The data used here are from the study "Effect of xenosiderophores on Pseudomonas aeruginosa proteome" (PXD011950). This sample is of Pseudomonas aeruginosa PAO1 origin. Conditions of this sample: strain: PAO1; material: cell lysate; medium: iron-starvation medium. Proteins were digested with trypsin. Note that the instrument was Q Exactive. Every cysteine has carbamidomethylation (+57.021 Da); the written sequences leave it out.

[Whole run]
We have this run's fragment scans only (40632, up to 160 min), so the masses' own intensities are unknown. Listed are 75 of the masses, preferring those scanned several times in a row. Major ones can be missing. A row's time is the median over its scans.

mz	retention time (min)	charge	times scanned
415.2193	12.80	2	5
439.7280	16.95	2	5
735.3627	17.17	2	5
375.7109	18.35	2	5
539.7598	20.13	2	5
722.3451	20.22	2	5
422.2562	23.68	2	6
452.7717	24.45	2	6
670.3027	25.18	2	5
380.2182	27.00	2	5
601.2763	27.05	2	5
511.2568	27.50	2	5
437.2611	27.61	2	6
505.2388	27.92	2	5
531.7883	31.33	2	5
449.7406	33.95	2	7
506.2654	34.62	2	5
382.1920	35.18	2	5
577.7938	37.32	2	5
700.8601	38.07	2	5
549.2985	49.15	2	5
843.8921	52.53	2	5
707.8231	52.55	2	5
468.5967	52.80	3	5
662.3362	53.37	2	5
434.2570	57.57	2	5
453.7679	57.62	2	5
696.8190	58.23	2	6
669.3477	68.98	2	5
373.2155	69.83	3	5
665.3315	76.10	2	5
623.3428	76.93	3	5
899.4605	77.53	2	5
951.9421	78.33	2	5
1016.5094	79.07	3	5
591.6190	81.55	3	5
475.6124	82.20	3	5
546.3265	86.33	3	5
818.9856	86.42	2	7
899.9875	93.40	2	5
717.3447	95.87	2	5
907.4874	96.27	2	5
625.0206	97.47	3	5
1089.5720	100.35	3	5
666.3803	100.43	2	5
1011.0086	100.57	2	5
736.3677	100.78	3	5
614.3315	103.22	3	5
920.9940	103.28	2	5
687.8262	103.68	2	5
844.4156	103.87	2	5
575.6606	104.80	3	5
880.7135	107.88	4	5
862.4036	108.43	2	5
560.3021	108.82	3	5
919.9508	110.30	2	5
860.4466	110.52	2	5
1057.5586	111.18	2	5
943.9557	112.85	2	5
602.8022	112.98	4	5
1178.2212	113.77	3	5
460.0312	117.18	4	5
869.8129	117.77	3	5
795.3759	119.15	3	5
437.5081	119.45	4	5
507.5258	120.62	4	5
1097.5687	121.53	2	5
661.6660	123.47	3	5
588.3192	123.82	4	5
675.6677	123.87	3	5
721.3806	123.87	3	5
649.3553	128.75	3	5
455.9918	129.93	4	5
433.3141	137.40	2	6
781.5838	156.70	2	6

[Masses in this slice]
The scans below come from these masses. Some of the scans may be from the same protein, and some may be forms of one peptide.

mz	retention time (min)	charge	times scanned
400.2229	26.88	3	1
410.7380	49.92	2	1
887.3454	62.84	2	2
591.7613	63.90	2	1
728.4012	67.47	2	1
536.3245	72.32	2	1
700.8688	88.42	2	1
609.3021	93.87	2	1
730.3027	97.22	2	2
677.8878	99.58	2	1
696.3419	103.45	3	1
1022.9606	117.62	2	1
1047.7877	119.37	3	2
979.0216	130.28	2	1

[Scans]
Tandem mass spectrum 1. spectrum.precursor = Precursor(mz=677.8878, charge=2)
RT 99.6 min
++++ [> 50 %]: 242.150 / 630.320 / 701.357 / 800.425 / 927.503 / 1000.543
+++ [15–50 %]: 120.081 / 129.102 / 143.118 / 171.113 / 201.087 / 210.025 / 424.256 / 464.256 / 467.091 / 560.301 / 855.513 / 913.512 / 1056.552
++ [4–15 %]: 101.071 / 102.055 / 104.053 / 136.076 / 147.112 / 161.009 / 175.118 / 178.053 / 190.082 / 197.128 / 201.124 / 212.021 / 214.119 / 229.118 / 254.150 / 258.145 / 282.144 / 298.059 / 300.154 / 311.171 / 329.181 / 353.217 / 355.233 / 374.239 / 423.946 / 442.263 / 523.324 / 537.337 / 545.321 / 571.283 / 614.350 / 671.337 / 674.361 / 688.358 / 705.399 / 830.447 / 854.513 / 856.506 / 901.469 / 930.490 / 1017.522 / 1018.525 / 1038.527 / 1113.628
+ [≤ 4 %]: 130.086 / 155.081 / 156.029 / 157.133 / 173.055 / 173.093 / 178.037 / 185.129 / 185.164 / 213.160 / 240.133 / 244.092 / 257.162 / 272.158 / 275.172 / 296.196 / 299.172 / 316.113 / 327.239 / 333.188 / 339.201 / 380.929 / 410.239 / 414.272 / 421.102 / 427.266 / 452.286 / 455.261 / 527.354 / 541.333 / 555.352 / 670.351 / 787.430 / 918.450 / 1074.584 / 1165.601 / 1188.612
Marked peaks: 175.118 is y1, 333.188 is y3, 630.320 is y6, 701.357 is y7, 800.425 is y8, 913.512 is y9, 1000.543 is y10, 1113.628 is y11, 171.113 is b2, 242.150 is b3, 355.233 is b4, 442.263 is b5, 555.352 is b6, 424.256 is b5-H2O, 537.337 is b6-H2O, 143.118 is a2, 327.239 is a4, 414.272 is a5, 527.354 is a6, 240.133 is int. APA, 254.150 is int. ALS-H2O, 272.158 is int. ALS, 339.201 is int. VAPA, 102.055 is immonium E
Possible sequences: {"GLALSLVAPAEASR": "99%"}
Source protein: RNA helicase DbpA (dbpA, Q9I663)

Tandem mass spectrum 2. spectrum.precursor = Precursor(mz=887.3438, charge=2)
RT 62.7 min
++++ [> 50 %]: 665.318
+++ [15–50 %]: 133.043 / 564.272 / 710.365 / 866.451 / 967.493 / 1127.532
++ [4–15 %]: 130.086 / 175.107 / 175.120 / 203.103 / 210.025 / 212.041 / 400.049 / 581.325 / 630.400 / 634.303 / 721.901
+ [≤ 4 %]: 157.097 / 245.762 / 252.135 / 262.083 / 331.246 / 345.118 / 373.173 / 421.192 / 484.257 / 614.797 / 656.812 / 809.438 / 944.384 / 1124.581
Marked peaks: -
Possible sequences: no confident match

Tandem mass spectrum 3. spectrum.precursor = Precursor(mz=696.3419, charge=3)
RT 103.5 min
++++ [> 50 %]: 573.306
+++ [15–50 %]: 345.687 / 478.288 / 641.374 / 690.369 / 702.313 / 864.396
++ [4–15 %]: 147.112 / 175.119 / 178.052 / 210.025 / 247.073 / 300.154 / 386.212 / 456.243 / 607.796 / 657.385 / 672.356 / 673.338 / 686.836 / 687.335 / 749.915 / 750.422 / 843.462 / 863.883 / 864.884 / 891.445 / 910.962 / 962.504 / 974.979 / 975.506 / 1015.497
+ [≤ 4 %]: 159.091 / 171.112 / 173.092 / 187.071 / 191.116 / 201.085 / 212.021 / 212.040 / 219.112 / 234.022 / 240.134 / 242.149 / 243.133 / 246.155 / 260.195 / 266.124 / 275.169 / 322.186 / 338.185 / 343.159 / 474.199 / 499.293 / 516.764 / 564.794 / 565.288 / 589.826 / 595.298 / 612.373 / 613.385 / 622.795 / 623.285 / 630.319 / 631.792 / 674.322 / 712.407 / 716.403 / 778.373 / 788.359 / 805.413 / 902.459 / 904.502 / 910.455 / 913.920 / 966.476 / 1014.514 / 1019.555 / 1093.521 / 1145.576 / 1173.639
Marked peaks: -
Possible sequences: no reliable match

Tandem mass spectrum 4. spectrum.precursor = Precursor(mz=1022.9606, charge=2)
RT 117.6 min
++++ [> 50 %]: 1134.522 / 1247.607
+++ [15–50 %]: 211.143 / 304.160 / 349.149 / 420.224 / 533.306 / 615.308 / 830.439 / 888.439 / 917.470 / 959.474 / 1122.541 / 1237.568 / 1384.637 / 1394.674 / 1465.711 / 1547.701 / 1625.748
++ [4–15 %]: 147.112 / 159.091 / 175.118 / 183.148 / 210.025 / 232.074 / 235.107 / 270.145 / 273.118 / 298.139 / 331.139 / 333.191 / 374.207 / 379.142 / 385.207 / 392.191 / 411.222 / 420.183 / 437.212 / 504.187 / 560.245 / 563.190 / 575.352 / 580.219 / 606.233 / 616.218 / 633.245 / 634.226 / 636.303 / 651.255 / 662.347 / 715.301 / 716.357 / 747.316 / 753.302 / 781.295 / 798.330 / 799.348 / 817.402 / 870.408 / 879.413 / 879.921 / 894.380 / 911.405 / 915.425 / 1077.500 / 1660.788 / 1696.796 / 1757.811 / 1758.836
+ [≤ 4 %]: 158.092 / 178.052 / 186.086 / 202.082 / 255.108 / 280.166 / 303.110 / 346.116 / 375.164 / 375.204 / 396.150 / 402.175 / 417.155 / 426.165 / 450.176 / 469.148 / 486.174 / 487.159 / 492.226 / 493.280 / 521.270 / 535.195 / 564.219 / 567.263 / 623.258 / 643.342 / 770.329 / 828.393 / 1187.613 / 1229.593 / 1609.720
Marked peaks: 147.112 is y1, 333.191 is y2, 420.224 is y3, 533.306 is y4, 662.347 is y5, 830.439 is y7, 917.470 is y8, 1077.500 is y9, 1134.522 is y10, 1247.607 is y11, 1394.674 is y12, 1465.711 is y13, 1625.748 is y14, 235.107 is b2, 349.149 is b3, 420.183 is b4, 580.219 is b5, 651.255 is b6, 798.330 is b7, 911.405 is b8, 716.357 is y6-NH3, 1229.593 is y11-H2O, 615.308 is y11-H2O^2+, 331.139 is b3-H2O, 402.175 is b4-H2O, 563.190 is b5-NH3, 633.245 is b6-H2O, 634.226 is b6-NH3, 781.295 is b7-NH3, 894.380 is b8-NH3, 392.191 is a4, 623.258 is a6, 770.329 is a7, 158.092 is int. NA-CO, 186.086 is int. NA, 202.082 is int. SN, 232.074 is int. AC, 255.108 is int. SNA-H2O, 273.118 is int. SNA, 298.139 is int. PAE, 303.110 is int. ACA, 346.116 is int. NAC, 379.142 is int. CAF, 411.222 is int. PAEL, 417.155 is int. NACA, 450.176 is int. ACAF, 492.226 is int. CAFL, 159.091 is immonium W
Possible sequences: {"FSNACAFLGCSPAELSWK": "90%"}
Source protein: Low specificity L-threonine aldolase (ltaE, Q9HTF1)
Probably mixed in: SSLPLYFDYAATTPVDER/2 at m/z 1023.00, with 175.118 is y1, 304.160 is y2, 385.207 is b4, 817.402 is y7, 888.439 is y8, 959.474 is y9, 1122.541 is y10, 1237.568 is y11, 1384.637 is y12, 1547.701 is y13, 1660.788 is y14

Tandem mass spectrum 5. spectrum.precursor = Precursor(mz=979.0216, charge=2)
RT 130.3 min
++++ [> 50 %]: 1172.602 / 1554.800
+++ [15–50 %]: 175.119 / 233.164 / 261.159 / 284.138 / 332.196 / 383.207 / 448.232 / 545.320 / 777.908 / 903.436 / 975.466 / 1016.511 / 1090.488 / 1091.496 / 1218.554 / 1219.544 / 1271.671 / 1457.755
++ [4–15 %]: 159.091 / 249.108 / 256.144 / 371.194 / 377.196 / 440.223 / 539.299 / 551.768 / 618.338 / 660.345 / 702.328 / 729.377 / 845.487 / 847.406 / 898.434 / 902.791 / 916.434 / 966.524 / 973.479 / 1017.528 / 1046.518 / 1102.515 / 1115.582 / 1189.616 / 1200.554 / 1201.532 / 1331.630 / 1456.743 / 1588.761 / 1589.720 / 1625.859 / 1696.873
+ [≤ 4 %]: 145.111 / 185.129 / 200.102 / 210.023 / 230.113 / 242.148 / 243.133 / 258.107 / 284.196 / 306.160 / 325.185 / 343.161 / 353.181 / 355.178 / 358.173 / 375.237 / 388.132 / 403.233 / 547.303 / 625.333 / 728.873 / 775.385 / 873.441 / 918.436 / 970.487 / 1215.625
Marked peaks: 175.119 is y1, 545.320 is y4, 660.345 is y5, 903.436 is y7, 1016.511 is y8, 1115.582 is y9, 1172.602 is y10, 1271.671 is y11, 1457.755 is y12, 729.377 is y12^2+, 1554.800 is y13, 777.908 is y13^2+, 1625.859 is y14, 1696.873 is y15, 261.159 is b2, 332.196 is b3, 403.233 is b4, 233.164 is a2, 375.237 is a4, 185.129 is int. LA, 242.148 is int. LQ, 256.144 is int. PW-CO, 284.138 is int. PW, 355.178 is int. APW, 383.207 is int. PWV, 539.299 is int. PWVGV, 159.091 is immonium W
Possible sequences: {"FLAAPWVGVLQDDAWLR": "99%"}
Source protein: Low specificity L-threonine aldolase (ltaE, Q9HTF1)

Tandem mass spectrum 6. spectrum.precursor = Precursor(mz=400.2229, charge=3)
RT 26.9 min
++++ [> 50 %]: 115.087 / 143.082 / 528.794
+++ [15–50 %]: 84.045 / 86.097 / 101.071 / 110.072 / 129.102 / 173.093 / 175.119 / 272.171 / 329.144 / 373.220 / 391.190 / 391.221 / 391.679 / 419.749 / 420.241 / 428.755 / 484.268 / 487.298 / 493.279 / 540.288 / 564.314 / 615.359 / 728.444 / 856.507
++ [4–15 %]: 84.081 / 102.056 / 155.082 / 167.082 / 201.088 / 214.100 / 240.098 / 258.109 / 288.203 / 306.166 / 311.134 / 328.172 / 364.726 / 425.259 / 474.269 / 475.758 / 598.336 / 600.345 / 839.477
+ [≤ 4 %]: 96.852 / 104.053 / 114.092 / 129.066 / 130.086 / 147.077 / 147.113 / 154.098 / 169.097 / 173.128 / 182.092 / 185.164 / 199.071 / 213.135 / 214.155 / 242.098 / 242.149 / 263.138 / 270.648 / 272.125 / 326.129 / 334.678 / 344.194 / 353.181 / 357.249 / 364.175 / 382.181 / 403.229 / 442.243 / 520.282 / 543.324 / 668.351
Marked peaks: 175.119 is y1, 272.171 is y2, 487.298 is y4, 615.359 is y5, 728.444 is y6, 364.726 is y6^2+, 856.507 is y7, 428.755 is y7^2+, 493.279 is y8^2+, 528.794 is y9^2+, 564.314 is y10^2+, 143.082 is b2, 598.336 is y5-NH3, 839.477 is y7-NH3, 419.749 is y7-H2O^2+, 420.241 is y7-NH3^2+, 484.268 is y8-H2O^2+, 520.282 is y9-NH3^2+, 115.087 is a2, 173.093 is int. AE-CO, 201.088 is int. AE, 214.155 is int. QL-CO, 240.098 is int. EQ-H2O, 242.149 is int. QL, 258.109 is int. EQ, 272.125 is int. AAE, 311.134 is int. AEQ-H2O, 329.144 is int. AEQ, 344.194 is int. QSK, 84.045 is immonium E-H2O, 84.081 is immonium K-NH3, 86.097 is immonium L/I, 101.071 is immonium Q, 102.056 is immonium E
Possible sequences: {"AAAEQLQSKPR": "99%"}
Source protein: Probable outer membrane protein (PA4974, Q9HUJ1)

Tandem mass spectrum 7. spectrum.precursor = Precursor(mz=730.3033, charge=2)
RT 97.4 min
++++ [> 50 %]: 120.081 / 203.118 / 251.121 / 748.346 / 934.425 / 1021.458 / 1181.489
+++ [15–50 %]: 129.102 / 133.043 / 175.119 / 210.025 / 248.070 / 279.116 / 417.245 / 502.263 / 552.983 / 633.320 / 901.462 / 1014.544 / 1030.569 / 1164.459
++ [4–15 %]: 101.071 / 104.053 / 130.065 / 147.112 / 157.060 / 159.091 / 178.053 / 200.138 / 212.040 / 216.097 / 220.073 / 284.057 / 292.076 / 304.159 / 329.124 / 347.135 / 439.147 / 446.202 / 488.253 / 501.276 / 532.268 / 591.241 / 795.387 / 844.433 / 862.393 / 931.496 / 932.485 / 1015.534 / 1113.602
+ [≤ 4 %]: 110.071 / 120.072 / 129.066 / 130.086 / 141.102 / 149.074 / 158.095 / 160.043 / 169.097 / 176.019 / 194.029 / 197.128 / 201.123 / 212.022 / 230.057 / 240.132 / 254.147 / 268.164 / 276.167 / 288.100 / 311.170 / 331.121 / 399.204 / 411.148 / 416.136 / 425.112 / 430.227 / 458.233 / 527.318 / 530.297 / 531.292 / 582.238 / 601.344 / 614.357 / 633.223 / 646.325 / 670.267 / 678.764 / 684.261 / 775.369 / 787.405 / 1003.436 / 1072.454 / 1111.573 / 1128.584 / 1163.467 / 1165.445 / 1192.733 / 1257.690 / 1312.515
Marked peaks: 175.119 is y1, 304.159 is y2, 417.245 is y3, 532.268 is y4, 633.320 is y5, 748.346 is y6, 934.425 is y7, 1021.458 is y8, 1181.489 is y9, 279.116 is b2, 439.147 is b3, 158.095 is y1-NH3, 1163.467 is y9-H2O, 1164.459 is y9-NH3, 582.238 is y9-H2O^2+, 251.121 is a2, 411.148 is a3, 220.073 is int. CS-CO, 230.057 is int. CS-H2O, 248.070 is int. CS, 292.076 is int. MC, 104.053 is immonium M, 120.081 is immonium F, 133.043 is immonium C(cam), 159.091 is immonium W
Possible sequences: {"FMCSWDTDIER": "99%"}
Source protein: Low specificity L-threonine aldolase (ltaE, Q9HTF1)

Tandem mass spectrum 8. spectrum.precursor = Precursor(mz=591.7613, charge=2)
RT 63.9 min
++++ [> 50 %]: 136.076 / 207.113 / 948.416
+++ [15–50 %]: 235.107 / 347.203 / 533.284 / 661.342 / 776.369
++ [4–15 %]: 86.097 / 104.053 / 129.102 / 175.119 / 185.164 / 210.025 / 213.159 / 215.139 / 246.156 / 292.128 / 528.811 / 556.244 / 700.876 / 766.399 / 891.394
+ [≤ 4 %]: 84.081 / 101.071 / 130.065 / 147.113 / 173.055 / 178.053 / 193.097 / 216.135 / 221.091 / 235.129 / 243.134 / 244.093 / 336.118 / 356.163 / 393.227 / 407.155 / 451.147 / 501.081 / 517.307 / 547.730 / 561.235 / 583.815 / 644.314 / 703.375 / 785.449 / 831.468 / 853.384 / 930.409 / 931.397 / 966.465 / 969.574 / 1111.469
Marked peaks: 175.119 is y1, 246.156 is y2, 347.203 is y3, 533.284 is y4, 661.342 is y5, 776.369 is y6, 891.394 is y7, 948.416 is y8, 556.244 is y9^2+, 235.107 is b2, 292.128 is b3, 407.155 is b4, 644.314 is y5-NH3, 930.409 is y8-H2O, 931.397 is y8-NH3, 547.730 is y9-NH3^2+, 207.113 is a2, 173.055 is int. GD, 193.097 is int. YG-CO, 221.091 is int. YG, 244.093 is int. DQ, 336.118 is int. YGD, 451.147 is int. YGDD, 101.071 is immonium Q, 136.076 is immonium Y
Possible sequences: {"AYGDDQWTAR": "99%"}
Source protein: Low specificity L-threonine aldolase (ltaE, Q9HTF1)

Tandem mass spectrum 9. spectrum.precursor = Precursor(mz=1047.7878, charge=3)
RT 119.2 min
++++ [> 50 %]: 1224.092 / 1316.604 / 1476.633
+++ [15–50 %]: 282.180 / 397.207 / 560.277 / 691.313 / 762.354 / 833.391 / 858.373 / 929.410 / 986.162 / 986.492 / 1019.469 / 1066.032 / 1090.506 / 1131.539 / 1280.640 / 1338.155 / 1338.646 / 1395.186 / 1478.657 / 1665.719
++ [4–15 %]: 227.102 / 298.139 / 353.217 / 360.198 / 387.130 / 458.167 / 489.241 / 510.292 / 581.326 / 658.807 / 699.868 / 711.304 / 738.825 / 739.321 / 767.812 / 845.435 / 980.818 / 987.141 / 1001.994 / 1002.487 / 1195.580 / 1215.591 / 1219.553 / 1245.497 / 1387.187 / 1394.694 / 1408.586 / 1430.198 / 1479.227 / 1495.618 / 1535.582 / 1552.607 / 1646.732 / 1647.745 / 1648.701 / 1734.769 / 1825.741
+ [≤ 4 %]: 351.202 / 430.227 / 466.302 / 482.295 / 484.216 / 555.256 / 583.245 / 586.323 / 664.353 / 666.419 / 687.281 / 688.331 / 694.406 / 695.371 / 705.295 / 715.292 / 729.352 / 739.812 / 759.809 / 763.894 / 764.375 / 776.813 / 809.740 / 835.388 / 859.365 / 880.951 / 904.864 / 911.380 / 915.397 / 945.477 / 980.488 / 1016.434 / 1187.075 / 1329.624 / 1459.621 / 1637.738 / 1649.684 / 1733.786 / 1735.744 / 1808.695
Marked peaks: 360.198 is y3, 489.241 is y4, 560.277 is y5, 691.313 is y6, 762.354 is y7, 833.391 is y8, 1019.469 is y9, 1090.506 is y10, 1219.553 is y11, 1316.604 is y12, 658.807 is y12^2+, 1476.633 is y13, 738.825 is y13^2+, 1646.732 is y15, 1733.786 is y16, 583.245 is b5, 711.304 is b6, 858.373 is b7, 929.410 is b8, 1016.434 is b9, 1245.497 is b11, 1408.586 is b12, 1495.618 is b13, 1552.607 is b14, 776.813 is b14^2+, 1665.719 is b15, 1825.741 is b16, 1459.621 is y13-NH3, 1535.582 is b14-NH3, 767.812 is b14-H2O^2+, 1648.701 is b15-NH3, 1808.695 is b16-NH3, 904.864 is b16-NH3^2+, 227.102 is int. PE, 298.139 is int. PEA, 387.130 is int. CPE, 458.167 is int. CPEA, 484.216 is int. PEAW, 555.256 is int. PEAWA, 739.321 is y13^2+ 13C, 1647.745 is y15 13C
Possible sequences: {"TDHTQQFASDNYSGICPEAWAAMAEANR": "99%"}
Source protein: Low specificity L-threonine aldolase (ltaE, Q9HTF1)
Probably mixed in: ALPALDIGQMQNQAYQAPRNELEETLAR/3 at m/z 1047.53, with 282.180 is b3, 353.217 is b4, 466.302 is b5, 581.326 is b6

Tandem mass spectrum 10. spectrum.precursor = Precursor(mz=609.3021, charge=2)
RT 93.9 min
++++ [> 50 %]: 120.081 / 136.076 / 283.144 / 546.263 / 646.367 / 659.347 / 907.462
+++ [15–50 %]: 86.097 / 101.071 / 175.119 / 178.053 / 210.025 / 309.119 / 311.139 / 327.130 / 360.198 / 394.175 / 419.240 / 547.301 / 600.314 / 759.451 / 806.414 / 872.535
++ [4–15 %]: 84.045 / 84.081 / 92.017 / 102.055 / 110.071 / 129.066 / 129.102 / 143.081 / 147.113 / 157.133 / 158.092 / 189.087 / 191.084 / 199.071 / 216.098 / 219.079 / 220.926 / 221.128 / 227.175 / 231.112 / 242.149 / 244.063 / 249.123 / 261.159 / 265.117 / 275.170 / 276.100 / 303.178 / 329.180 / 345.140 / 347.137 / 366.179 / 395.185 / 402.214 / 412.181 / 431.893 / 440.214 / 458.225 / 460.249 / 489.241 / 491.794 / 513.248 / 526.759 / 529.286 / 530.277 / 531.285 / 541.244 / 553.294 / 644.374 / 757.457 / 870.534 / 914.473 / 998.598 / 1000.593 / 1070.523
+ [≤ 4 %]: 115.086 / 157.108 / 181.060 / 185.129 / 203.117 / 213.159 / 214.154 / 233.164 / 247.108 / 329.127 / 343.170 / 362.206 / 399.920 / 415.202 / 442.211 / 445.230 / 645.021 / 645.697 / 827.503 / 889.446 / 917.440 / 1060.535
Marked peaks: 175.119 is y1, 303.178 is y3, 360.198 is y4, 489.241 is y5, 546.263 is y6, 659.347 is y7, 806.414 is y8, 907.462 is y9, 1070.523 is y10, 311.139 is b2, 157.108 is y1-H2O, 158.092 is y1-NH3, 343.170 is y4-NH3, 889.446 is y9-H2O, 445.230 is y9-H2O^2+, 526.759 is y10-H2O^2+, 394.175 is b3-H2O, 541.244 is b4-H2O, 283.144 is a2, 101.071 is int. GA-CO, 129.066 is int. GA, 221.128 is int. TF-CO, 231.112 is int. TF-H2O, 233.164 is int. FI-CO, 247.108 is int. YT-H2O, 249.123 is int. TF, 261.159 is int. FI, 265.117 is int. YT, 362.206 is int. TFI, 84.045 is immonium E-H2O, 86.097 is immonium L/I, 102.055 is immonium E, 120.081 is immonium F, 136.076 is immonium Y
Possible sequences: {"FYTFIGEGGAR": "99%"}
Source protein: Low specificity L-threonine aldolase (ltaE, Q9HTF1)

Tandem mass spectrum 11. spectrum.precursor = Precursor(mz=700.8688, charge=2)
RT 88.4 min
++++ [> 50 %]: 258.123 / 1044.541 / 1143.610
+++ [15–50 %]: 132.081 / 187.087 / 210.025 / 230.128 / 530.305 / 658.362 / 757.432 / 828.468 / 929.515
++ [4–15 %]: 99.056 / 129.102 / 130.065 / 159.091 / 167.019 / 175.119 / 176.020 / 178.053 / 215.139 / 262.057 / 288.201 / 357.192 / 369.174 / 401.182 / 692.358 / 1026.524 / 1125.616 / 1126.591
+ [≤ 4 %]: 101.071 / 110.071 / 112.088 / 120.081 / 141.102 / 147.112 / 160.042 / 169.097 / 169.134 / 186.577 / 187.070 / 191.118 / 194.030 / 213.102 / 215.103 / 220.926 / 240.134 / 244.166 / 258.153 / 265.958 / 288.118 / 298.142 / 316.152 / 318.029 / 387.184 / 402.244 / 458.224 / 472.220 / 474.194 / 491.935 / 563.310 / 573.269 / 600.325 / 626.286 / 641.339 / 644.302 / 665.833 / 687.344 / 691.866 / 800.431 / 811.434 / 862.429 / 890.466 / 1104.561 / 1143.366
Marked peaks: 175.119 is y1, 288.201 is y2, 402.244 is y3, 530.305 is y4, 658.362 is y5, 757.432 is y6, 828.468 is y7, 929.515 is y8, 1044.541 is y9, 1143.610 is y10, 258.123 is b2, 357.192 is b3, 472.220 is b4, 573.269 is b5, 644.302 is b6, 641.339 is y5-NH3, 811.434 is y7-NH3, 1026.524 is y9-H2O, 1126.591 is y10-NH3, 626.286 is b6-H2O, 230.128 is a2, 691.866 is precursor-H2O^2+, 692.358 is precursor-NH3^2+, 215.103 is int. VD, 288.118 is int. DTA, 298.142 is int. VDT-H2O, 316.152 is int. VDT, 387.184 is int. VDTA, 401.182 is int. WVD, 101.071 is immonium Q, 112.088 is immonium R-NH3, 159.091 is immonium W
Possible sequences: {"AWVDTAVQQNLR": "99%"}
Source protein: Probable outer membrane protein (PA4974, Q9HUJ1)

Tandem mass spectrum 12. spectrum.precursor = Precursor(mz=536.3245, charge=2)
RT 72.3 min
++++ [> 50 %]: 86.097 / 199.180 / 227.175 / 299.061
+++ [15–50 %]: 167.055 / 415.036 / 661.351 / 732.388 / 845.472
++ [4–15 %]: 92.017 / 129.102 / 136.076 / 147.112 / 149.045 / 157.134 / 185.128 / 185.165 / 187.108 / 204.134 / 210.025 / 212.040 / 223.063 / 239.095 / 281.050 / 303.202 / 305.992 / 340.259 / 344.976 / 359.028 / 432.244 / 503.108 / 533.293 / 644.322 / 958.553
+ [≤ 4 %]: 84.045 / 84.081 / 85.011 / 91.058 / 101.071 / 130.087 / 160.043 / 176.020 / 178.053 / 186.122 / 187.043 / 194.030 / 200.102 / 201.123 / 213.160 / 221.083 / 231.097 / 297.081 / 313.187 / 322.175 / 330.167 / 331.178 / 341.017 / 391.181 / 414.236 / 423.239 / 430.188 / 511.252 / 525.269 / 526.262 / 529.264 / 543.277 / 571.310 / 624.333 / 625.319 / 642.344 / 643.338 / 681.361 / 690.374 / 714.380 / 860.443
Marked peaks: 147.112 is y1, 204.134 is y2, 303.202 is y3, 432.244 is y4, 533.293 is y5, 661.351 is y6, 331.178 is y6^2+, 732.388 is y7, 845.472 is y8, 423.239 is y8^2+, 958.553 is y9, 227.175 is b2, 340.259 is b3, 129.102 is y1-H2O, 130.087 is y1-NH3, 186.122 is y2-H2O, 187.108 is y2-NH3, 414.236 is y4-H2O, 643.338 is y6-H2O, 644.322 is y6-NH3, 322.175 is y6-H2O^2+, 714.380 is y7-H2O, 199.180 is a2, 157.134 is int. LA-CO, 185.128 is int. LA, 200.102 is int. AQ, 231.097 is int. TE, 313.187 is int. LAQ, 330.167 is int. TEV, 84.045 is immonium E-H2O, 84.081 is immonium K-NH3, 86.097 is immonium L/I, 101.071 is immonium Q
Possible sequences: {"LLLAQTEVGK": "99%"}
Source protein: Low specificity L-threonine aldolase (ltaE, Q9HTF1)

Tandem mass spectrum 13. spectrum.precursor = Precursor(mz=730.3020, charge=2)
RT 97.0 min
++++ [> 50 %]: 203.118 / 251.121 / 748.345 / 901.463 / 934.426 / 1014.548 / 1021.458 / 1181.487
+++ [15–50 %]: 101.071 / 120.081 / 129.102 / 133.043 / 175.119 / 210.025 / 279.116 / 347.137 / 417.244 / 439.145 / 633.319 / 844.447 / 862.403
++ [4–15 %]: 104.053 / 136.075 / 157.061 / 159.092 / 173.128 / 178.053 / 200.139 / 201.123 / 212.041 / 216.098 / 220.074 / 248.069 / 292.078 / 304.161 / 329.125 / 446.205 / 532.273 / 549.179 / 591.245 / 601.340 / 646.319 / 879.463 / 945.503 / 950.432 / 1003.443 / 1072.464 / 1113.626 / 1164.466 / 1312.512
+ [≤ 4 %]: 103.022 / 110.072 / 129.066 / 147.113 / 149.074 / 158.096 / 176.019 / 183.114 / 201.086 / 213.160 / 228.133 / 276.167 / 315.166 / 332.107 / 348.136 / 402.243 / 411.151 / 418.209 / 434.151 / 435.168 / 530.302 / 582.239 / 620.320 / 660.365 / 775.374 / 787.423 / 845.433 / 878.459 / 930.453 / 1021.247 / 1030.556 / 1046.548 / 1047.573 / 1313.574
The same precursor as scan 7 and at about the same time. The peaks in common include scan 7's y2, y3, y4, y5, y6, y7, y8 and y9.
Marked peaks: 175.119 is y1, 304.161 is y2, 417.244 is y3, 532.273 is y4, 633.319 is y5, 748.345 is y6, 934.426 is y7, 1021.458 is y8, 1181.487 is y9, 591.245 is y9^2+, 279.116 is b2, 439.145 is b3, 1003.443 is y8-H2O, 1164.466 is y9-NH3, 582.239 is y9-H2O^2+, 251.121 is a2, 411.151 is a3, 220.074 is int. CS-CO, 248.069 is int. CS, 292.078 is int. MC, 332.107 is int. DTD, 434.151 is int. CSW, 549.179 is int. CSWD, 104.053 is immonium M, 120.081 is immonium F, 133.043 is immonium C(cam), 159.092 is immonium W
Possible sequences: {"FMCSWDTDIER": "99%"}
Source protein: Low specificity L-threonine aldolase (ltaE, Q9HTF1)
Probably mixed in: MSQVLGGWAQQVR/2 at m/z 730.38, with 347.137 is b3, 402.243 is y3, 446.205 is b4, 530.302 is y4, 601.340 is y5, 787.423 is y6, 844.447 is y7, 901.463 is y8, 930.453 is b9, 1014.548 is y9

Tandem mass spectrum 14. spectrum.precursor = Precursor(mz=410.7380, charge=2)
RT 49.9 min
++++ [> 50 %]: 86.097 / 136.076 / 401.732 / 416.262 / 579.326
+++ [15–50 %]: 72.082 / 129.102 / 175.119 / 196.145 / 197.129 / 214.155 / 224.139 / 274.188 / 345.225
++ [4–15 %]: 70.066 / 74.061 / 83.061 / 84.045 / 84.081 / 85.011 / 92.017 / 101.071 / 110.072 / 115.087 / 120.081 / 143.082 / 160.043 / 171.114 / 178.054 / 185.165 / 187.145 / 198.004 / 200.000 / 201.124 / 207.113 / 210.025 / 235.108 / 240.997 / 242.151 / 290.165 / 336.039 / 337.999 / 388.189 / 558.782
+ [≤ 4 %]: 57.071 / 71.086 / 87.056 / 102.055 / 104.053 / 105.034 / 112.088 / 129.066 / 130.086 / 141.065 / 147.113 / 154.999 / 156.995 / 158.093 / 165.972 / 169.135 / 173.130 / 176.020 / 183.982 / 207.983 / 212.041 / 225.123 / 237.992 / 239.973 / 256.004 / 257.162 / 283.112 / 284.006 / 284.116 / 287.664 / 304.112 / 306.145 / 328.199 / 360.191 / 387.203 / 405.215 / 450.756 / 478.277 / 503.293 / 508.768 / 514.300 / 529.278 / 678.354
Marked peaks: 175.119 is y1, 274.188 is y2, 345.225 is y3, 416.262 is y4, 579.326 is y5, 290.165 is y5^2+, 242.151 is b2, 405.215 is b3, 158.093 is y1-NH3, 257.162 is y2-NH3, 328.199 is y3-NH3, 224.139 is b2-H2O, 225.123 is b2-NH3, 387.203 is b3-H2O, 388.189 is b3-NH3, 529.278 is b5-H2O, 101.071 is a1, 214.155 is a2, 401.732 is precursor-H2O^2+, 115.087 is int. AA-CO, 143.082 is int. AA, 171.114 is int. AV, 207.113 is int. YA-CO, 235.108 is int. YA, 306.145 is int. YAA, 72.082 is immonium V, 84.045 is immonium Q-NH3, 86.097 is immonium L/I, 112.088 is immonium R-NH3, 136.076 is immonium Y
Possible sequences: {"QLYAAVR": "99%"}
Source protein: Probable outer membrane protein (PA4974, Q9HUJ1)

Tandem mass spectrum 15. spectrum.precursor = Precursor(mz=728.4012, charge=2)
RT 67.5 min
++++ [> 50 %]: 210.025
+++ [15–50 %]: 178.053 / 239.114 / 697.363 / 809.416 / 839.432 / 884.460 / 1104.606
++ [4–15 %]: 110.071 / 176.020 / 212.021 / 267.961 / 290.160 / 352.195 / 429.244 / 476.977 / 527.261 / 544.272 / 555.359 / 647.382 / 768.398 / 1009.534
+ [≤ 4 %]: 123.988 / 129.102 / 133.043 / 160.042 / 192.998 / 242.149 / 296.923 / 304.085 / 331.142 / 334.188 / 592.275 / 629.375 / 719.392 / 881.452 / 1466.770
Marked peaks: 544.272 is y5, 809.416 is y8, 1104.606 is y11, 239.114 is b2, 352.195 is b3, 647.382 is b6, 129.102 is y1-H2O, 334.188 is b3-H2O, 629.375 is b6-H2O, 719.392 is precursor-H2O^2+, 592.275 is int. PPAPND, 110.071 is immonium H
Possible sequences: {"HTLPVVPPAPNDAK": "90%"}
Source protein: Probable outer membrane protein (PA4974, Q9HUJ1)
Probably mixed in: GDLCGIAAPGNPQGK/2 at m/z 727.86, with 429.244 is y4, 697.363 is y7, 768.398 is y8, 839.432 is y9

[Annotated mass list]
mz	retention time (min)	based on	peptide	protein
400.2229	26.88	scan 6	AAAEQLQSKPR	Probable outer membrane protein (Q9HUJ1)
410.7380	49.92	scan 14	QLYAAVR	Probable outer membrane protein (Q9HUJ1)
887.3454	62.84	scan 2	unknown	-
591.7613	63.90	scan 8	AYGDDQWTAR	ltaE
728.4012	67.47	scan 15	HTLPVVPPAPNDAK	Probable outer membrane protein (Q9HUJ1)
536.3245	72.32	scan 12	LLLAQTEVGK	ltaE
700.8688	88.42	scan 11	AWVDTAVQQNLR	Probable outer membrane protein (Q9HUJ1)
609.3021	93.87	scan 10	FYTFIGEGGAR	ltaE
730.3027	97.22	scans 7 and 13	FMCSWDTDIER	ltaE
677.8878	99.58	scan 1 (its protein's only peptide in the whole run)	GLALSLVAPAEASR	dbpA (rests on one peptide)
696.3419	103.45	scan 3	unknown	-
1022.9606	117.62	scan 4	FSNACAFLGCSPAELSWK	ltaE
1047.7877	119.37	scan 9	TDHTQQFASDNYSGICPEAWAAMAEANR	ltaE
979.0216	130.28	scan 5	FLAAPWVGVLQDDAWLR	ltaE

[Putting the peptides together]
- Scans 4, 5, 7, 8, 9, 10, 12 and 13: 7 peptides of Low specificity L-threonine aldolase (ltaE, Q9HTF1). These scans cover residues 2-29, 34-43, 107-116, 178-195, 243-259 and 311-332 of its 346 residues.
- Scans 6, 11, 14 and 15: 4 peptides of Probable outer membrane protein (PA4974, Q9HUJ1). These scans cover residues 229-254, 410-416 and 469-479 of its 482 residues.